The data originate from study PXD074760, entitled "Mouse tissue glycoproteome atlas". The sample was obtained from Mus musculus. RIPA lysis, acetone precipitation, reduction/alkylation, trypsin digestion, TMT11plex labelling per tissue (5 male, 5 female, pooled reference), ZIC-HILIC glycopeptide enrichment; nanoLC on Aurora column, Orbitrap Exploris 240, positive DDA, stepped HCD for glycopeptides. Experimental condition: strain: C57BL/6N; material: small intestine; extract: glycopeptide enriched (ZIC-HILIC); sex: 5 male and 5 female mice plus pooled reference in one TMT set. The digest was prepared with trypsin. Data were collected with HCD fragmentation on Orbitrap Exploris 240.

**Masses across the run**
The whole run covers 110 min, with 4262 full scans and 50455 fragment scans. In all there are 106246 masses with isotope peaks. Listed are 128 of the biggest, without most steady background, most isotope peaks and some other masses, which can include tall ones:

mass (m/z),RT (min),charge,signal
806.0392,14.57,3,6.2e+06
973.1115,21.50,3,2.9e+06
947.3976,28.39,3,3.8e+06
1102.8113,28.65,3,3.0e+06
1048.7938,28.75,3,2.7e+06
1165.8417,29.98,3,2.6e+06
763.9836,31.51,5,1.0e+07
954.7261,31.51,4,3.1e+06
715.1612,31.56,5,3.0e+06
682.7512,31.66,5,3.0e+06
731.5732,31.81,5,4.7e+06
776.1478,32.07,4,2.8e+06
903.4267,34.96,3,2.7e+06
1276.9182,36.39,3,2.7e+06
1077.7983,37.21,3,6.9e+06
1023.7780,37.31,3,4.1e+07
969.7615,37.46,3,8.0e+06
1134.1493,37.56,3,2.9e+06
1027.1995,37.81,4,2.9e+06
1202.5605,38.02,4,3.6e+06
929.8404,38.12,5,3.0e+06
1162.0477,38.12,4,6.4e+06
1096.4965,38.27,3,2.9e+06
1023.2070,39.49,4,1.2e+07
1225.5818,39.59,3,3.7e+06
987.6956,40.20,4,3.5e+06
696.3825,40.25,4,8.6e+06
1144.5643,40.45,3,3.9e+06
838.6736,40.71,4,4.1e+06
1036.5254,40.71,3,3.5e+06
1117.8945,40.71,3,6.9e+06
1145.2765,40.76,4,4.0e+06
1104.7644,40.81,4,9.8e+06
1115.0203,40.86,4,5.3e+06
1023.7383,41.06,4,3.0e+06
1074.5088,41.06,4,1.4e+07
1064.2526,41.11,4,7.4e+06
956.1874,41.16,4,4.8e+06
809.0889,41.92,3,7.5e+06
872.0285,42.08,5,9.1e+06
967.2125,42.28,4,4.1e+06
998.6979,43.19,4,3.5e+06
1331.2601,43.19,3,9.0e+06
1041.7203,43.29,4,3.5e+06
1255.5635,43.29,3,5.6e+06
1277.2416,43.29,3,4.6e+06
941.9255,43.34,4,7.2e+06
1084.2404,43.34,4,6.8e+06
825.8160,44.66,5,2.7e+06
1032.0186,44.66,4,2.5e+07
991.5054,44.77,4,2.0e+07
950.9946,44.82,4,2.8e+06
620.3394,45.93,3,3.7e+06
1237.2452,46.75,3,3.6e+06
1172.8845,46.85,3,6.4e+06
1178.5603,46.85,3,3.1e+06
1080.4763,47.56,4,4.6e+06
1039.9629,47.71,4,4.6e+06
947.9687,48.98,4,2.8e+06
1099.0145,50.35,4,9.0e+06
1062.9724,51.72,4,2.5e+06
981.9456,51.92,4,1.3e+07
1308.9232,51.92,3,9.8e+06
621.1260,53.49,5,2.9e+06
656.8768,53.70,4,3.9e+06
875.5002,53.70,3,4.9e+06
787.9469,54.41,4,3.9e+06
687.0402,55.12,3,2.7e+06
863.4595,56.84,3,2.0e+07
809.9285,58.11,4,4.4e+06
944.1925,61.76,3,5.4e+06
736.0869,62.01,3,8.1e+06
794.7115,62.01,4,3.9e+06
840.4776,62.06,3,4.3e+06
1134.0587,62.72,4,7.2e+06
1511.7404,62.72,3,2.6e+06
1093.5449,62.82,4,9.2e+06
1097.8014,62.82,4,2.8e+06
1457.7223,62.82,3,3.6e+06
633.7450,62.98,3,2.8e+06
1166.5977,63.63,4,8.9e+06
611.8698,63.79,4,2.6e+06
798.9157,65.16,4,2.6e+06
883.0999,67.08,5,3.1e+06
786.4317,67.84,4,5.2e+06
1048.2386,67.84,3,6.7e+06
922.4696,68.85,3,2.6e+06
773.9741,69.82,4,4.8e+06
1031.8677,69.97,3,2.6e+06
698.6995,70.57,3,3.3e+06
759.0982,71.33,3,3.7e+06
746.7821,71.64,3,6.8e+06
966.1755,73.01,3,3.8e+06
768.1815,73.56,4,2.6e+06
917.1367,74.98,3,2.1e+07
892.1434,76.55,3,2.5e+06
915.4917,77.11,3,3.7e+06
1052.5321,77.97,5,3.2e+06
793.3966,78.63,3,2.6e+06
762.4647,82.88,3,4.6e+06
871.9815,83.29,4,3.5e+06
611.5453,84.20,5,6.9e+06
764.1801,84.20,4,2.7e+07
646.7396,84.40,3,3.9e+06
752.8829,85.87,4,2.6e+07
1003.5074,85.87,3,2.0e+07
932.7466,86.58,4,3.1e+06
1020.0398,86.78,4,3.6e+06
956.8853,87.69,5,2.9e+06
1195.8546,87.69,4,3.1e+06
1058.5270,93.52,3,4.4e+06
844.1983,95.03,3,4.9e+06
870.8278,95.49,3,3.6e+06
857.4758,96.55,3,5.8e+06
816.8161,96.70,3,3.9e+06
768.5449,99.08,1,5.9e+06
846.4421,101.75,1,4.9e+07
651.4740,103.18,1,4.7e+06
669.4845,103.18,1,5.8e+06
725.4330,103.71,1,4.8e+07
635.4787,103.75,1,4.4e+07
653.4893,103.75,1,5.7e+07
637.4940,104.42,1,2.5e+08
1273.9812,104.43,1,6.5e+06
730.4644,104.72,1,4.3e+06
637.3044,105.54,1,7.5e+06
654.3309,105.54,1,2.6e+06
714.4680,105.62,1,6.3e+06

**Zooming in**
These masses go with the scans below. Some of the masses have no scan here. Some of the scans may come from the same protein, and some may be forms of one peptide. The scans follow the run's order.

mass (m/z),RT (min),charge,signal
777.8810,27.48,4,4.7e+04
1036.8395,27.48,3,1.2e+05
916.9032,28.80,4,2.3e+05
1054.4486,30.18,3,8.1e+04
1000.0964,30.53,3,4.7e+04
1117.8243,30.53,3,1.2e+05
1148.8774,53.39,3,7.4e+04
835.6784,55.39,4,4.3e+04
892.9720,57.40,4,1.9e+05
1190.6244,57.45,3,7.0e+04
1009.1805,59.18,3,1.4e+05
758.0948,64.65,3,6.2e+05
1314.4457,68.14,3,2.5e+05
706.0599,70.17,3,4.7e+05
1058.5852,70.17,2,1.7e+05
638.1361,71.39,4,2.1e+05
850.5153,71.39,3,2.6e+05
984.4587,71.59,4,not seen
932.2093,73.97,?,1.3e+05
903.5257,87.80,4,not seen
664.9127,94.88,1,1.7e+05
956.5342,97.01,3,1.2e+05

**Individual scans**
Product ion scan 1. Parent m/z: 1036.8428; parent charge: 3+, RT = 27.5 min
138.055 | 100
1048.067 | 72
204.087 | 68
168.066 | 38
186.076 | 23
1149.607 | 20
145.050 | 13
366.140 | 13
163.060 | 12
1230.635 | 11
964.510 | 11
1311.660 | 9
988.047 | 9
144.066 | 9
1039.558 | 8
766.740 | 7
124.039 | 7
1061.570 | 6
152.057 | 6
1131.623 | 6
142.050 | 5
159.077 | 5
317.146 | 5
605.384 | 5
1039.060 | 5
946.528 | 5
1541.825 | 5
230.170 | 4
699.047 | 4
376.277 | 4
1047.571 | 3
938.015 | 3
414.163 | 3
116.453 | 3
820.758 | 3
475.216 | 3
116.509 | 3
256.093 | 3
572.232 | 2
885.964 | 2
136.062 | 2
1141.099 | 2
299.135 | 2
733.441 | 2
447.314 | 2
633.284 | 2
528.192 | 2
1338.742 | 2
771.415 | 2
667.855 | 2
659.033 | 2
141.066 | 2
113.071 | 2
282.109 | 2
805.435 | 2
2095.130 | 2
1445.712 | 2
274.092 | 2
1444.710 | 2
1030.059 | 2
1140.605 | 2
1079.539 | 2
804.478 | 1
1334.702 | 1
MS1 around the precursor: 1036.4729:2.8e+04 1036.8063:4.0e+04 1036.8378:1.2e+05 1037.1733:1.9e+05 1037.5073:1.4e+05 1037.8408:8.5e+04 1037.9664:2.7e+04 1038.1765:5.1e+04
What each peak is:
ion	m/z
HexNAc fragment	138.055
internal GT-H2O	141.066
HexNAc fragment	144.066
internal GT	159.077
HexNAc-2H2O	168.066
HexNAc-H2O	186.076
HexNAc	204.087
cleaved tag	230.170
HexHexNAc	366.140
y1	376.277
y2	447.314
Hex2HexNAc	528.192
y4	605.384
Y1+++	699.047
y5	733.441
Y2+++	766.740
y6	804.478
Y3+++	820.758
Y0++	946.528
y7	964.510
Y1++	1048.067
y8	1079.539
Y2++	1149.607
Y3++	1230.635
Y4++	1311.660
Y1	2095.130
Best candidate: [TMT6plex]-RNVTLDC[Carbamidomethyl]AQGTAK[TMT6plex] plus an N-glycan near 1216 Da; its composition is open, probability 90%
From: Integrin alpha-7 (Itga7, A0A8V5L190)

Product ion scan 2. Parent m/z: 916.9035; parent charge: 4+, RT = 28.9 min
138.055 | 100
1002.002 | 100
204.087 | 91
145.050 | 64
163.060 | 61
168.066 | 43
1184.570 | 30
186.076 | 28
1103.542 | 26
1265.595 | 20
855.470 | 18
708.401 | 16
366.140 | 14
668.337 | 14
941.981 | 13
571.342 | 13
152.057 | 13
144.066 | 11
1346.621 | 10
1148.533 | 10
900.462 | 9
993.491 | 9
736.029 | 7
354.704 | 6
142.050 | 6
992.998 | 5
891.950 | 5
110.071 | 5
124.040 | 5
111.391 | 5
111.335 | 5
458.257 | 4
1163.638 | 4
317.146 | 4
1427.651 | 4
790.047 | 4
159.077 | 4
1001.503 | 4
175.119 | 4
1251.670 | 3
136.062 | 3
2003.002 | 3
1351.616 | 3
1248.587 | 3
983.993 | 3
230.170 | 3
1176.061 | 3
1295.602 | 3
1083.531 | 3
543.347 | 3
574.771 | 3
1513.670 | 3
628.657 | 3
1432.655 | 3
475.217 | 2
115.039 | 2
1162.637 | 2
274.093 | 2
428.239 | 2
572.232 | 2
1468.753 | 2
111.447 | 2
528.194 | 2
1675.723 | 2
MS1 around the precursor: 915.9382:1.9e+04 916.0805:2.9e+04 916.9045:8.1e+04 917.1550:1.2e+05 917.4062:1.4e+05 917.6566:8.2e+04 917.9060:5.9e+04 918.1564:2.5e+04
What each peak is:
ion	m/z
imm H	110.071
HexNAc fragment	138.055
HexNAc fragment	144.066
HexNAc-2H2O	168.066
y1	175.119
HexNAc-H2O	186.076
HexNAc	204.087
cleaved tag	230.170
b4++	354.704
HexHexNAc	366.140
b5++	428.239
b2	458.257
Hex2HexNAc	528.194
a3	543.347
b3	571.342
Y1+++	668.337
b4	708.401
Y2+++	736.029
Y3+++	790.047
b5	855.470
Y0++	900.462
Y1++	1002.002
Y2++	1103.542
Y3++	1184.570
Y4++	1265.595
Y5++	1346.621
Y1	2003.002
Best candidate: [TMT6plex]-NNIHFPGHNYTTR with an N-glycan of about 1865 Da, composition not settled, probability 90%
From: P2X purinoceptor 7 (P2rx7, Q9Z1M0)

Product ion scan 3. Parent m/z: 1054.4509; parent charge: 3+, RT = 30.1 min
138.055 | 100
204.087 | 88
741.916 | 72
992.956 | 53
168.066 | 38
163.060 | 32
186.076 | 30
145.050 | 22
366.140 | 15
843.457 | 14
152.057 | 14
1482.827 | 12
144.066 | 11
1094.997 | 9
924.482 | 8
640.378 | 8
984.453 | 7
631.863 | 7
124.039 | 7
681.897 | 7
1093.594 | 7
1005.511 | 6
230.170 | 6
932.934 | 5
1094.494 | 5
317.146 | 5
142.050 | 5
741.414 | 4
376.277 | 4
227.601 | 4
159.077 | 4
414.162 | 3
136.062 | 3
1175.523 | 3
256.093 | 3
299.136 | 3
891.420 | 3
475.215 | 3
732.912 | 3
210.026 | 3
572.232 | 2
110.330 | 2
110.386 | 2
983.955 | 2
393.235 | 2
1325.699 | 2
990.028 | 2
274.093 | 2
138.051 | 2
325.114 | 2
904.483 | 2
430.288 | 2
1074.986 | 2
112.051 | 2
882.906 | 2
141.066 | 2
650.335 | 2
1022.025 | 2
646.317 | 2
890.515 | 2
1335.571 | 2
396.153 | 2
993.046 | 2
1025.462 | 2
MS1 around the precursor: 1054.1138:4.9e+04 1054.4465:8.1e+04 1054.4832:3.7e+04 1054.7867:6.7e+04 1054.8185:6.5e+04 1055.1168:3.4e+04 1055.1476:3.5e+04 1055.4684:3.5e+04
What each peak is:
ion	m/z
HexNAc fragment	138.055
internal GT-H2O	141.066
HexNAc fragment	144.066
internal GT	159.077
HexNAc-2H2O	168.066
HexNAc-H2O	186.076
HexNAc	204.087
cleaved tag	230.170
HexHexNAc	366.140
b1	393.235
b3	650.335
Y0++	891.420
Y1++	992.956
b7	1025.462
Y2++	1094.494
Y2++ isotope	1094.997
Y3++	1175.523
Best candidate: [TMT6plex]-YEQGTGC[Carbamidomethyl]WQGPNR, glycosylated (about 1379 Da of glycan, composition uncertain), taking the precursor as the M+1 isotope peak, probability 90%
From: Glucosidase 2 subunit beta (Prkcsh, O08795)

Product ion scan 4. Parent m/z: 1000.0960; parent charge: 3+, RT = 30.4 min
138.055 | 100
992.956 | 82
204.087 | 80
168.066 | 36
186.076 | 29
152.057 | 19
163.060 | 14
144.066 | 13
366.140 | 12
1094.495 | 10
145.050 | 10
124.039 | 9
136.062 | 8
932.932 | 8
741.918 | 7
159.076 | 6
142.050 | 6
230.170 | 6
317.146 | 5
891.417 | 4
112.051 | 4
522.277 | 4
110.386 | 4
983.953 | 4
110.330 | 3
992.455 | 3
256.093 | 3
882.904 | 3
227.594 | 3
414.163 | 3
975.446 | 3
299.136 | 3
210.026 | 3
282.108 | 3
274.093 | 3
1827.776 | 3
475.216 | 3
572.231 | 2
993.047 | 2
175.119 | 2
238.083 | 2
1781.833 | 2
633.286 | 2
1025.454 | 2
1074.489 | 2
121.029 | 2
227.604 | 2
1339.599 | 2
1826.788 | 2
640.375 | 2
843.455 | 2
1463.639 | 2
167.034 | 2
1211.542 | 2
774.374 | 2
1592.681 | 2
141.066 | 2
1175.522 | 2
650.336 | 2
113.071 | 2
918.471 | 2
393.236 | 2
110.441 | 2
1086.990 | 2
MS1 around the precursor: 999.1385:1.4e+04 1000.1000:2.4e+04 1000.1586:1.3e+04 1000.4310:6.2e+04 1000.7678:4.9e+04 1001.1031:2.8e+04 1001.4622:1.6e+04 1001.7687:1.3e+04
What each peak is:
ion	m/z
HexNAc fragment	138.055
internal GT-H2O	141.066
HexNAc fragment	144.066
internal GT	159.076
HexNAc-2H2O	168.066
y1	175.119
HexNAc-H2O	186.076
HexNAc	204.087
cleaved tag	230.170
HexHexNAc	366.140
b1	393.236
b2	522.277
b3	650.336
Y0++	891.417
Y1++	992.956
b7	1025.454
Y2++	1094.495
Y3++	1175.522
b8	1211.542
b9	1339.599
Y0	1781.833
Best candidate: [TMT6plex]-YEQGTGC[Carbamidomethyl]WQGPNR carrying about 1216 Da of N-glycan of unsettled composition, probability 90%
From: Glucosidase 2 subunit beta (Prkcsh, O08795)

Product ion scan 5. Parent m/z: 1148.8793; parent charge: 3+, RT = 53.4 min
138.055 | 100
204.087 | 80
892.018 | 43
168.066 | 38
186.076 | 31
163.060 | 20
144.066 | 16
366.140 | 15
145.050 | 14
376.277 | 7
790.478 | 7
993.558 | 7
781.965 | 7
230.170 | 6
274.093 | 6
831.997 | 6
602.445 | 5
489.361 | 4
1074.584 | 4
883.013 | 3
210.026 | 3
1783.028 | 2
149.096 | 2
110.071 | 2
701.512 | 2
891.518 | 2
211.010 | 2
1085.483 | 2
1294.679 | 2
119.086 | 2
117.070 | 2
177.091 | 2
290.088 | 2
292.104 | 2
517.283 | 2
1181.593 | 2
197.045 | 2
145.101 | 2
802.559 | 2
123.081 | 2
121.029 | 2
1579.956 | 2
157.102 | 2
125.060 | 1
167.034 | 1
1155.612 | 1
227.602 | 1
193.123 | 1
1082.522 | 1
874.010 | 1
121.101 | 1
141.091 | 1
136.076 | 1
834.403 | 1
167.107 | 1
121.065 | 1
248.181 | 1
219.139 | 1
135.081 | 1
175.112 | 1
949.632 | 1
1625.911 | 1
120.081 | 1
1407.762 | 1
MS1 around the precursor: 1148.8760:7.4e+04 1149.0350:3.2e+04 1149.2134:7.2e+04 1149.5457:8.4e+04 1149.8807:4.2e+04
What each peak is:
ion	m/z
imm F	120.081
HexNAc fragment	138.055
HexNAc fragment	144.066
HexNAc-2H2O	168.066
HexNAc-H2O	186.076
HexNAc	204.087
cleaved tag	230.170
HexHexNAc	366.140
y1	376.277
y2	489.361
b3	517.283
y3	602.445
y4	701.512
Y0++	790.478
y5	802.559
Y1++	892.018
y6	949.632
Y2++	993.558
Y4++	1155.612
Y0	1579.956
Y1	1783.028
Best candidate: [TMT6plex]-SAENFTVLIK[TMT6plex] with an N-glycan of about 1865 Da, composition not settled, probability 90%
From: P2X purinoceptor 7 (P2rx7, Q9Z1M0)

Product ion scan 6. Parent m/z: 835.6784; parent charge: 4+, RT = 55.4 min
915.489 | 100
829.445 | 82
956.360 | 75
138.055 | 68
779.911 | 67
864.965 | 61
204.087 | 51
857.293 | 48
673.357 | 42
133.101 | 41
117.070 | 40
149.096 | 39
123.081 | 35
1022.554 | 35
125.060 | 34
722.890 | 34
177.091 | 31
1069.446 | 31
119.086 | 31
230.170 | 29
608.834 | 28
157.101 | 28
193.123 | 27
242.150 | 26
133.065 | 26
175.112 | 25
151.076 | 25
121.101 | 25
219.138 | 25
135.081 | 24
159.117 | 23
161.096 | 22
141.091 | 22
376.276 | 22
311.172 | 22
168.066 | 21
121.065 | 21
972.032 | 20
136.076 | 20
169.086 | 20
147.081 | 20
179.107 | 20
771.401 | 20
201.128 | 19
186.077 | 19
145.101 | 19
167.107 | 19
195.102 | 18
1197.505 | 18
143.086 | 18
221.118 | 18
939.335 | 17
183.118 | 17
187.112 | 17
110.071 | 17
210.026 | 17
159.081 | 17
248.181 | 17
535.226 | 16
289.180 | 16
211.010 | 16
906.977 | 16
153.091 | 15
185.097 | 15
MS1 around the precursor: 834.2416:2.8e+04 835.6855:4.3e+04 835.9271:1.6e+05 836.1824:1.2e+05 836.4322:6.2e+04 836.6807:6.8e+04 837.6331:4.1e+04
What each peak is:
ion	m/z
cleaved tag	230.170
y1	376.276
y9++	608.834
y10++	673.357
y11++	722.890
y12-NH3++	771.401
y12++	779.911
y13++	829.445
b8	857.293
y14++	864.965
y15-NH3++	906.977
y15++	915.489
b9-NH3	939.335
b9	956.360
y16++	972.032
y17++	1022.554
b10	1069.446
b11	1197.505
Best candidate: NPDGDDDQVIQVTITAVNVENAGQQRGEK[TMT6plex], probability 99%
From: Microsomal triglyceride transfer protein large subunit (Mttp, O08601)

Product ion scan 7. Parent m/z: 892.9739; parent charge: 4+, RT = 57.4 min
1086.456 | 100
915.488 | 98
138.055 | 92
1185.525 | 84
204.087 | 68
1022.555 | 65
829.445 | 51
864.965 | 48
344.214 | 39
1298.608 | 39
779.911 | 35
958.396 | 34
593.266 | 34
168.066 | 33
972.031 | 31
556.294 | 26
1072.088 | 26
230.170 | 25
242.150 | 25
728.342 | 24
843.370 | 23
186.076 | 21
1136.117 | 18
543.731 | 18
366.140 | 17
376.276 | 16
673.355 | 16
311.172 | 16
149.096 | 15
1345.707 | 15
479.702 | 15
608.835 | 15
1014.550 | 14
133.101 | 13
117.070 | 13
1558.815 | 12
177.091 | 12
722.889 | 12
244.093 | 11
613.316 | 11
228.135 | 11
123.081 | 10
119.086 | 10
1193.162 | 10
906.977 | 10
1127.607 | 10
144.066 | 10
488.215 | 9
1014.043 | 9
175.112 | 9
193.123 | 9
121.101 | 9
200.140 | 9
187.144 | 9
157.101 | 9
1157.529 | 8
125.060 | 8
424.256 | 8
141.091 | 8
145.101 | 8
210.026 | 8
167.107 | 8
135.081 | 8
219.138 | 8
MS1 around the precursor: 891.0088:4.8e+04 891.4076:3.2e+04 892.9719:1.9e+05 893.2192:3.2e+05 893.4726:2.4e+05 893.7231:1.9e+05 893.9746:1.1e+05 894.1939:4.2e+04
Relative to scan 6, the neutral mass is about 229.18 Da heavier. Recurring here: scan 6's y10++, y11++, y12++, y13++, y14++, y15++, y16++ and y17++. Shifted by that mass: that scan's b8 to 1086.456, b9 to 1185.525, b10 to 1298.608.
What each peak is:
ion	m/z
internal QV-CO	200.140
internal QV	228.135
cleaved tag	230.170
internal IQ	242.150
internal DQ	244.093
b1	344.214
y1	376.276
b3	556.294
y9++	608.835
b4	613.316
y10++	673.355
y11++	722.889
b5	728.342
y12++	779.911
y13++	829.445
b6	843.370
y14++	864.965
y15-NH3++	906.977
y15++	915.488
b7	958.396
y16++	972.031
y17-NH3++	1014.043
y7-NH3	1014.550
y17++	1022.555
y18++	1072.088
b8	1086.456
y19-NH3++	1127.607
y19++	1136.117
a9	1157.529
b9	1185.525
b10	1298.608
y10	1345.707
y12	1558.815
Best candidate: [TMT6plex]-NPDGDDDQVIQVTITAVNVENAGQQRGEK[TMT6plex], probability 99%
From: Microsomal triglyceride transfer protein large subunit (Mttp, O08601)

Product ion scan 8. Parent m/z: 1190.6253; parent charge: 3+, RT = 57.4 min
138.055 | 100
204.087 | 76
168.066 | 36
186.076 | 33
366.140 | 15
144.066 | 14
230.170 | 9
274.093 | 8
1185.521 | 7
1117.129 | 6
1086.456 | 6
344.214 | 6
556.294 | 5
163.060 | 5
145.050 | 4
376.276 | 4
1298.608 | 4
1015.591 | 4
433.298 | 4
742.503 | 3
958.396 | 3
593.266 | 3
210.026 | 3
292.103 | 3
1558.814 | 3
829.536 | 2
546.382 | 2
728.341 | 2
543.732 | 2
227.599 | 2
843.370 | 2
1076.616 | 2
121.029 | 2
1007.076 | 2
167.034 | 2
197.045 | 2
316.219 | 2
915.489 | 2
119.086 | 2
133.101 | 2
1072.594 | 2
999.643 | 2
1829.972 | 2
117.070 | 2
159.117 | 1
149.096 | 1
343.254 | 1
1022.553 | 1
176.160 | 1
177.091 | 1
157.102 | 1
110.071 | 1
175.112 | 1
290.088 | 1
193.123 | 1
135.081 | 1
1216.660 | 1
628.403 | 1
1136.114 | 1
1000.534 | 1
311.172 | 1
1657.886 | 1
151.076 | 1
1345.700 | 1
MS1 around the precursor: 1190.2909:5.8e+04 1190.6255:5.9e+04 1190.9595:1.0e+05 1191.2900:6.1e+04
What each peak is:
ion	m/z
cleaved tag	230.170
a1	316.219
b1	344.214
y1	376.276
b3	556.294
b5	728.341
b6	843.370
y15++	915.489
b7	958.396
y17++	1022.553
b8	1086.456
y19++	1136.114
b9	1185.521
y9	1216.660
b10	1298.608
y10	1345.700
y12	1558.814
y13	1657.886
y15	1829.972
Best candidate: [TMT6plex]-NPDGDDDQVIQVTITAVNVENAGQQRGEK[TMT6plex] with an M+1 precursor, probability 90%
From: Microsomal triglyceride transfer protein large subunit (Mttp, O08601)

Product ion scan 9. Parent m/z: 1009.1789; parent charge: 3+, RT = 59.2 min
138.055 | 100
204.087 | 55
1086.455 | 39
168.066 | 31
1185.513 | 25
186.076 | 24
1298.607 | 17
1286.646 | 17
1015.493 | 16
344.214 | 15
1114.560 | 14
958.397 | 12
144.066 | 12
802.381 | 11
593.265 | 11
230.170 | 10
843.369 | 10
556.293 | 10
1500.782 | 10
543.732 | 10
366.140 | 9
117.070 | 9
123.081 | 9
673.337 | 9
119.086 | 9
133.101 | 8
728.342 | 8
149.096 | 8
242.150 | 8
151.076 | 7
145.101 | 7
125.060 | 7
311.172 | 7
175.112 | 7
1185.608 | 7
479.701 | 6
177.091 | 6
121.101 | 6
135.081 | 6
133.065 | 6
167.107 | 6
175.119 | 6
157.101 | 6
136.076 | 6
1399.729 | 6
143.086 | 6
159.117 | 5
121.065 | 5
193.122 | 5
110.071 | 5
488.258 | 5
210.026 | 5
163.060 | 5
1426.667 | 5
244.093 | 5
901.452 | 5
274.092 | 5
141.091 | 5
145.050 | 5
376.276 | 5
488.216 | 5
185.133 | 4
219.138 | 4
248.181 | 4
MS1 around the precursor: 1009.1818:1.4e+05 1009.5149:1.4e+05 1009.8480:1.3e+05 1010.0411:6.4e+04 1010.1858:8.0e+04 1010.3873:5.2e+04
Relative to scan 7, this peptide measures about 543.35 Da lighter. Recurring here: scan 7's b1, b3, b5, b6, b7, b8, b9 and b10.
What each peak is:
ion	m/z
y1	175.119
cleaved tag	230.170
b1	344.214
y4	488.258
b3	556.293
y6	673.337
b5	728.342
y7	802.381
b6	843.369
y8	901.452
b7	958.397
y9	1015.493
b8	1086.455
y10	1114.560
b9	1185.513
y11	1185.608
y12	1286.646
b10	1298.607
y13	1399.729
b11	1426.667
y14	1500.782
Best candidate: [TMT6plex]-NPDGDDDQVIQVTITAVNVENAGQQR, probability 99%
From: Microsomal triglyceride transfer protein large subunit (Mttp, O08601)

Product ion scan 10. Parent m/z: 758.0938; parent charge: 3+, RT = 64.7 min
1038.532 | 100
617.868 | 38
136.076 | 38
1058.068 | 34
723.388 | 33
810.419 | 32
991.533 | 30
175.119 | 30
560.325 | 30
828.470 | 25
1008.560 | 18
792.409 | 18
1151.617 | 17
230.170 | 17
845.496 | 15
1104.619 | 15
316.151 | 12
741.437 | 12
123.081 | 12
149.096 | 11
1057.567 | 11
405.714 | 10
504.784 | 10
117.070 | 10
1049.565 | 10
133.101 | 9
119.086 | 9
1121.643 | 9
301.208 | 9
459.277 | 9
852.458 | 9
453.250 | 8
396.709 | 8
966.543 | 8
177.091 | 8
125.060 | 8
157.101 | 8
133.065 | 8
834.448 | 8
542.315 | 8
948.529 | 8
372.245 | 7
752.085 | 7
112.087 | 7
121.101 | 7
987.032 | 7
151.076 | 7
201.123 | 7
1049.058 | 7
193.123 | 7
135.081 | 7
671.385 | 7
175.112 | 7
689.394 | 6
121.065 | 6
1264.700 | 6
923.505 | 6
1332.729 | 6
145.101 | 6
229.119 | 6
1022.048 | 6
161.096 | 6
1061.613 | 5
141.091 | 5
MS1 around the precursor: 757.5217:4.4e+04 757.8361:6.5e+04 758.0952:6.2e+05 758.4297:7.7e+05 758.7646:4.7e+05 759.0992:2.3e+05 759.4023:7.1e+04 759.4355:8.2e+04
What each peak is:
ion	m/z
imm R-NH3	112.087
imm Y	136.076
y1	175.119
internal SL	201.123
internal LD	229.119
cleaved tag	230.170
b1	301.208
internal SLD	316.151
b2	372.245
b3	459.277
y9++	504.784
b4-H2O	542.315
b4	560.325
y11++	617.868
b5	723.388
y7-NH3	741.437
prec-H2O+++	752.085
b6-H2O	792.409
b6	810.419
y8-NH3	828.470
y8	845.496
b7	923.505
y9-NH3	991.533
y9	1008.560
b8	1038.532
b18++	1049.565
y10-NH3	1104.619
y10	1121.643
b9	1151.617
b10	1264.700
y12-NH3	1332.729
Best candidate: [TMT6plex]-AASTYSLDILYSGSGILRR, probability 99%
From: Microsomal triglyceride transfer protein large subunit (Mttp, O08601)

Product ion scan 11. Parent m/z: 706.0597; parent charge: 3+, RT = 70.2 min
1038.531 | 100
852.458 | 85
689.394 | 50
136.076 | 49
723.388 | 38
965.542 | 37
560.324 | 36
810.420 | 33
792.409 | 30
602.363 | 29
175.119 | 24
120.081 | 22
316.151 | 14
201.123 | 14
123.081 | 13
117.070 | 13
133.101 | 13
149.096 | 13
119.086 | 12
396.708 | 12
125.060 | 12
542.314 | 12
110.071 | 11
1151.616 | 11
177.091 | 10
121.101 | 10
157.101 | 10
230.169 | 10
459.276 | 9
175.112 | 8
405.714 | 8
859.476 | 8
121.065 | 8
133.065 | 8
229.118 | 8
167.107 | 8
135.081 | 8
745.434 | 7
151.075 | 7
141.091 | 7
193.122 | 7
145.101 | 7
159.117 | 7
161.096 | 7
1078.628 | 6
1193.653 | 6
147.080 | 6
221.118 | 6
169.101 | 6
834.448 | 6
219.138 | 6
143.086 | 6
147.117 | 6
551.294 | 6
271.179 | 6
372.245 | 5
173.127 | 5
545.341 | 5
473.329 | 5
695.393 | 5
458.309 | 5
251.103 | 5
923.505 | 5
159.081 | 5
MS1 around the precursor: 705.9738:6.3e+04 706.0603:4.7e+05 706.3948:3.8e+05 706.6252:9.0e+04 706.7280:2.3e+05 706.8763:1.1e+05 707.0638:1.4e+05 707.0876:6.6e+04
Against scan 10, this peptide measures about 156.10 Da lighter. The peaks in common include scan 10's b3, b4, b5, b6, b7, b8, b9 and y1. Shifted by that mass: scan 10's y8 to 689.394 (y7 here), y9 to 852.458 (y8 here), y10 to 965.542 (y9 here).
What each peak is:
ion	m/z
imm Y	136.076
internal SL-CO	173.127
y1	175.119
internal SL	201.123
internal LD	229.118
cleaved tag	230.169
internal YS	251.103
y2-NH3	271.179
internal SLD	316.151
b2	372.245
y4	458.309
b3	459.276
b4-H2O	542.314
y5	545.341
b4	560.324
y6	602.363
y7	689.394
a5	695.393
b5	723.388
b6-H2O	792.409
b6	810.420
y8-H2O	834.448
y8	852.458
b7	923.505
y9	965.542
b8	1038.531
y10	1078.628
b9	1151.616
y11	1193.653
Best candidate: [TMT6plex]-AASTYSLDILYSGSGILR, probability 99%
From: Microsomal triglyceride transfer protein large subunit (Mttp, O08601)

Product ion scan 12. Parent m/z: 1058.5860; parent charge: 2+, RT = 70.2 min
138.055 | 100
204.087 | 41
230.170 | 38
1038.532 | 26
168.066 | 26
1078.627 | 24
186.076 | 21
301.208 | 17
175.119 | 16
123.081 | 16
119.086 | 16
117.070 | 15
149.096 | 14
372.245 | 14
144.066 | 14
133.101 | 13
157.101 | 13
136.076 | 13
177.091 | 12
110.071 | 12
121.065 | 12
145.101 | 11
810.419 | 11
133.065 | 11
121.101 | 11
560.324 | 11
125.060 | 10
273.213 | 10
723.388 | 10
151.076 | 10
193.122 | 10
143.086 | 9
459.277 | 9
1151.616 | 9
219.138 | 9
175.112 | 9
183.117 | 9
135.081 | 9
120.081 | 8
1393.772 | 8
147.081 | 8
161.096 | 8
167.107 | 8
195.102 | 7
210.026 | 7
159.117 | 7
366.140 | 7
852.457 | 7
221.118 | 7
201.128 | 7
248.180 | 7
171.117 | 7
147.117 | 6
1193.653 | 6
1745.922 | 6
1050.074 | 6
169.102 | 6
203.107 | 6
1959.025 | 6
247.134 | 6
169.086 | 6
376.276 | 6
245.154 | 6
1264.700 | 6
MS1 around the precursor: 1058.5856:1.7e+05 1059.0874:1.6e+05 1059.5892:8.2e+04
The same neutral mass as scan 11, at another charge and at about the same time. Recurring here: that scan's b5, b6, b8, b9, y1, y8, y10 and y11.
What each peak is:
ion	m/z
imm Y	136.076
y1	175.119
cleaved tag	230.170
a1	273.213
b1	301.208
b2	372.245
b3	459.277
b4	560.324
b5	723.388
b6	810.419
y8	852.457
b8	1038.532
prec-NH3++	1050.074
y10	1078.627
b9	1151.616
y11	1193.653
b10	1264.700
y13	1393.772
Best candidate: [TMT6plex]-AASTYSLDILYSGSGILR, probability 99%
From: Microsomal triglyceride transfer protein large subunit (Mttp, O08601)

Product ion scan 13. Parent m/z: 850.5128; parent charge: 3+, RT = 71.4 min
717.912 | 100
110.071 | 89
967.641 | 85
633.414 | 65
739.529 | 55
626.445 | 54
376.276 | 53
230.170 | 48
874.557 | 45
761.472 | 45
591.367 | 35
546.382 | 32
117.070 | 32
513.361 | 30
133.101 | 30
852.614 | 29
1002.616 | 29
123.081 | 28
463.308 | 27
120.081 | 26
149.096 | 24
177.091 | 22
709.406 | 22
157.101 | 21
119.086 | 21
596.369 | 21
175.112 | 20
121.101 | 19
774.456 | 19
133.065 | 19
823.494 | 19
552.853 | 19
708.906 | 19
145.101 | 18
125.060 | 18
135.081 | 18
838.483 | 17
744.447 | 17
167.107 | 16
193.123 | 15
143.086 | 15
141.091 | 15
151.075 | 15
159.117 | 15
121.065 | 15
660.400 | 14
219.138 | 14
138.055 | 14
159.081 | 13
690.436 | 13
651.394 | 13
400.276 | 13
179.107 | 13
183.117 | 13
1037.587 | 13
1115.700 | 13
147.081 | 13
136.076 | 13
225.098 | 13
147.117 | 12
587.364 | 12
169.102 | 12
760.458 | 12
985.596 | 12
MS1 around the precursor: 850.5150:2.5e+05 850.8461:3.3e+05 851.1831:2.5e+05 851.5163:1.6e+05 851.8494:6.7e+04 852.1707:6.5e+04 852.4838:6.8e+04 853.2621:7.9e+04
What each peak is:
ion	m/z
imm H	110.071
internal HS	225.098
cleaved tag	230.170
y1	376.276
b2	400.276
b3	513.361
y3	546.382
b8++	552.853
b9-H2O++	587.364
b9++	596.369
b4	626.445
y4	633.414
b10-H2O++	651.394
b10++	660.400
b11-H2O++	708.906
b11-NH3++	709.406
b11++	717.912
b5	739.529
y5-NH3	744.447
y5	761.472
b12++	774.456
b13++	838.483
b6	852.614
y6	874.557
b7	967.641
y7-NH3	985.596
y7	1002.616
y8	1115.700
Best candidate: [TMT6plex]-GLILLIDHSQDIQLQSGLK[TMT6plex], probability 99%
From: Microsomal triglyceride transfer protein large subunit (Mttp, O08601)

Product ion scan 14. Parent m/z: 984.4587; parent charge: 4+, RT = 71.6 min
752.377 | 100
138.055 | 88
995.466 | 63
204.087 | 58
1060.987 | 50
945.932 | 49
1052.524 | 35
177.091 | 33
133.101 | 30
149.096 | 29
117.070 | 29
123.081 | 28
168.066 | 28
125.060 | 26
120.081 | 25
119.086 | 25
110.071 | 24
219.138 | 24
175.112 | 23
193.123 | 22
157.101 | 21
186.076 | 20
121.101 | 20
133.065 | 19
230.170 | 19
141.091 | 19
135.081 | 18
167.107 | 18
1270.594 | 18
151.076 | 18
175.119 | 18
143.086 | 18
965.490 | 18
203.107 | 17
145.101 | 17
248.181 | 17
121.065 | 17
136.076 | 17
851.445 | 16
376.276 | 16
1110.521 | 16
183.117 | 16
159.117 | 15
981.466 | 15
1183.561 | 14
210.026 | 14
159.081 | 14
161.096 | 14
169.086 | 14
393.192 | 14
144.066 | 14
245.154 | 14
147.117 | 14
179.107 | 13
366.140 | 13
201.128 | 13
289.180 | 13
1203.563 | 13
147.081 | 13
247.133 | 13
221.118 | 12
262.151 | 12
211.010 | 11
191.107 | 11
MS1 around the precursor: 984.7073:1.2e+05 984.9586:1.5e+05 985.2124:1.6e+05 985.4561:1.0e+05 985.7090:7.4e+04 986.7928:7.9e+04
What each peak is:
ion	m/z
imm H	110.071
imm Y	136.076
y1	175.119
cleaved tag	230.170
y2	262.151
y3	393.192
y6	752.377
y7	851.445
b15++	945.932
y8	965.490
b16++	995.466
y9	1052.524
b17++	1060.987
b18++	1110.521
y10	1183.561
y11	1270.594
Best candidate: [TMT6plex]-AIMMASQSLMC[Carbamidomethyl]GHQDVMVAGGMESMSNVPYVMSR, probability 90%
From: Acetyl-CoA acetyltransferase, mitochondrial (Acat1, Q8QZT1)

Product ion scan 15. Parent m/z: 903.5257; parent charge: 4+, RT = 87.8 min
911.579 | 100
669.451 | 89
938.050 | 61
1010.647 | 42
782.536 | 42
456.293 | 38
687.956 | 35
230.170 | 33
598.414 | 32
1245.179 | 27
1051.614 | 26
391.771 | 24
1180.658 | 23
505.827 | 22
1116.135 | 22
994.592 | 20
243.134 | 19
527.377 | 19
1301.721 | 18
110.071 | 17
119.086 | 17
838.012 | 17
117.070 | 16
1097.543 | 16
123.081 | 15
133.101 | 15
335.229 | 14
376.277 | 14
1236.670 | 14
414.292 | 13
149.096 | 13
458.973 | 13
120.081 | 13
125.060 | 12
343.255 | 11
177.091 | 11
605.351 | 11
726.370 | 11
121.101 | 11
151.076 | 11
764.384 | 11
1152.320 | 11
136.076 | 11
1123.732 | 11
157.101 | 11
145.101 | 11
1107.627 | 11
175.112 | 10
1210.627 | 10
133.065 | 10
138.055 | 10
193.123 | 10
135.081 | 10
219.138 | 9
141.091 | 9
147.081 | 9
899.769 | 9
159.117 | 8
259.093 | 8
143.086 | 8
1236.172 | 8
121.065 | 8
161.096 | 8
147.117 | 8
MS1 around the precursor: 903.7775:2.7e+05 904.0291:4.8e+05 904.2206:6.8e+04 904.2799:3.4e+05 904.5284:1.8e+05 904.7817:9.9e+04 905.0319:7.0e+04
What each peak is: no assignments
Best candidate: no confident match

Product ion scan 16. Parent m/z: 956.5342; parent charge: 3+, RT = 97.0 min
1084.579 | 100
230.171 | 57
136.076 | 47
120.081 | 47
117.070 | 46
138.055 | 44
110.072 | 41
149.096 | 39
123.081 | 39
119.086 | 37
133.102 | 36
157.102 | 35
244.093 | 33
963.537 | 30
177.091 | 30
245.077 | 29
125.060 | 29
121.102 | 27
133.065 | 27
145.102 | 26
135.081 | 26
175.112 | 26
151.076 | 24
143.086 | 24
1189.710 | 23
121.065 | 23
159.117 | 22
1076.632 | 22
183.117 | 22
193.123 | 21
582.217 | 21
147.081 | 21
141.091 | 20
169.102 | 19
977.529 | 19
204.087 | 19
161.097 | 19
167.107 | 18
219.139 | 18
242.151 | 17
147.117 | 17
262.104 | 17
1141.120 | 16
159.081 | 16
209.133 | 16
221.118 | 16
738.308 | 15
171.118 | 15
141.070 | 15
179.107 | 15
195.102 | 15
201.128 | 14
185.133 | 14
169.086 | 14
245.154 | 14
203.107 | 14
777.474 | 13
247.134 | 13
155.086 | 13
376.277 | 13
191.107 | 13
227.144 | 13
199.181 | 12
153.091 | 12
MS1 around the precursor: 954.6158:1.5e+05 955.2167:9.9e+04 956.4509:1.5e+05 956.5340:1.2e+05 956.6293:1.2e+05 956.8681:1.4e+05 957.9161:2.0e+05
What each peak is:
ion	m/z
imm H	110.072
imm Y	136.076
cleaved tag	230.171
y2-H2O	244.093
y2-NH3	245.077
y2	262.104
b5	777.474
b7	963.537
b16++	977.529
b18++	1084.579
b19++	1141.120
b9	1189.710
Best candidate: [TMT6plex]-IVTYAGELLLQGVHDDVDIVLLQD, probability 90%
From: Costars family protein ABRACL (Abracl, Q4KML4)

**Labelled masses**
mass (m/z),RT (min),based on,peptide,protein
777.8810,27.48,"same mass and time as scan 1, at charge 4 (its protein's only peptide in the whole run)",[TMT6plex]-RNVTLDC[Carbamidomethyl]AQGTAK[TMT6plex] plus an N-glycan near 1216 Da; its composition is open,Itga7 (rests on one peptide)
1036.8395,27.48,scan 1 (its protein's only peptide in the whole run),"[TMT6plex]-RNVTLDC[Carbamidomethyl]AQGTAK[TMT6plex] with an N-glycan of about 1216 Da, composition not settled",Itga7 (rests on one peptide)
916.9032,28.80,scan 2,"[TMT6plex]-NNIHFPGHNYTTR with an N-glycan of about 1865 Da, composition not settled",P2rx7
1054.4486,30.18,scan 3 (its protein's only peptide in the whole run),"[TMT6plex]-YEQGTGC[Carbamidomethyl]WQGPNR, glycosylated (about 1379 Da of glycan, composition uncertain), taking the precursor as the M+1 isotope peak",Prkcsh (rests on one peptide)
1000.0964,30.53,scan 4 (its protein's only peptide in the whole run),[TMT6plex]-YEQGTGC[Carbamidomethyl]WQGPNR carrying about 1216 Da of N-glycan of unsettled composition,Prkcsh (rests on one peptide)
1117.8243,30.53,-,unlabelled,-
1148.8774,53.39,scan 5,[TMT6plex]-SAENFTVLIK[TMT6plex] carrying about 1865 Da of N-glycan of unsettled composition,P2rx7
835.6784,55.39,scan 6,NPDGDDDQVIQVTITAVNVENAGQQRGEK[TMT6plex],Mttp
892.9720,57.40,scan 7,[TMT6plex]-NPDGDDDQVIQVTITAVNVENAGQQRGEK[TMT6plex],Mttp
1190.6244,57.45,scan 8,[TMT6plex]-NPDGDDDQVIQVTITAVNVENAGQQRGEK[TMT6plex] with an M+1 precursor,Mttp
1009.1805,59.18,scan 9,[TMT6plex]-NPDGDDDQVIQVTITAVNVENAGQQR,Mttp
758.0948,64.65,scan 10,[TMT6plex]-AASTYSLDILYSGSGILRR,Mttp
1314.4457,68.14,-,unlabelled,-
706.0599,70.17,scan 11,[TMT6plex]-AASTYSLDILYSGSGILR,Mttp
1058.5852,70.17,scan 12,[TMT6plex]-AASTYSLDILYSGSGILR,Mttp
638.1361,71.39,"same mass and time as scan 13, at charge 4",[TMT6plex]-GLILLIDHSQDIQLQSGLK[TMT6plex],Mttp
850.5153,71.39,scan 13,[TMT6plex]-GLILLIDHSQDIQLQSGLK[TMT6plex],Mttp
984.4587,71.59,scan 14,[TMT6plex]-AIMMASQSLMC[Carbamidomethyl]GHQDVMVAGGMESMSNVPYVMSR,Acat1
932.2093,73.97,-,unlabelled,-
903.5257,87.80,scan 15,unlabelled,-
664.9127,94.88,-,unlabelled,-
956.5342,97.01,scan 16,[TMT6plex]-IVTYAGELLLQGVHDDVDIVLLQD,Abracl

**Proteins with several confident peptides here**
- Scans 2 and 5: 2 peptides of P2X purinoceptor 7 (P2rx7, Q9Z1M0). These scans cover residues 184-206 of its 595 residues.
- Scans 6, 7, 8, 9, 10, 11, 12 and 13: 5 peptides of Microsomal triglyceride transfer protein large subunit (Mttp, O08601). These scans cover residues 71-99, 626-644 and 729-747 of its 894 residues.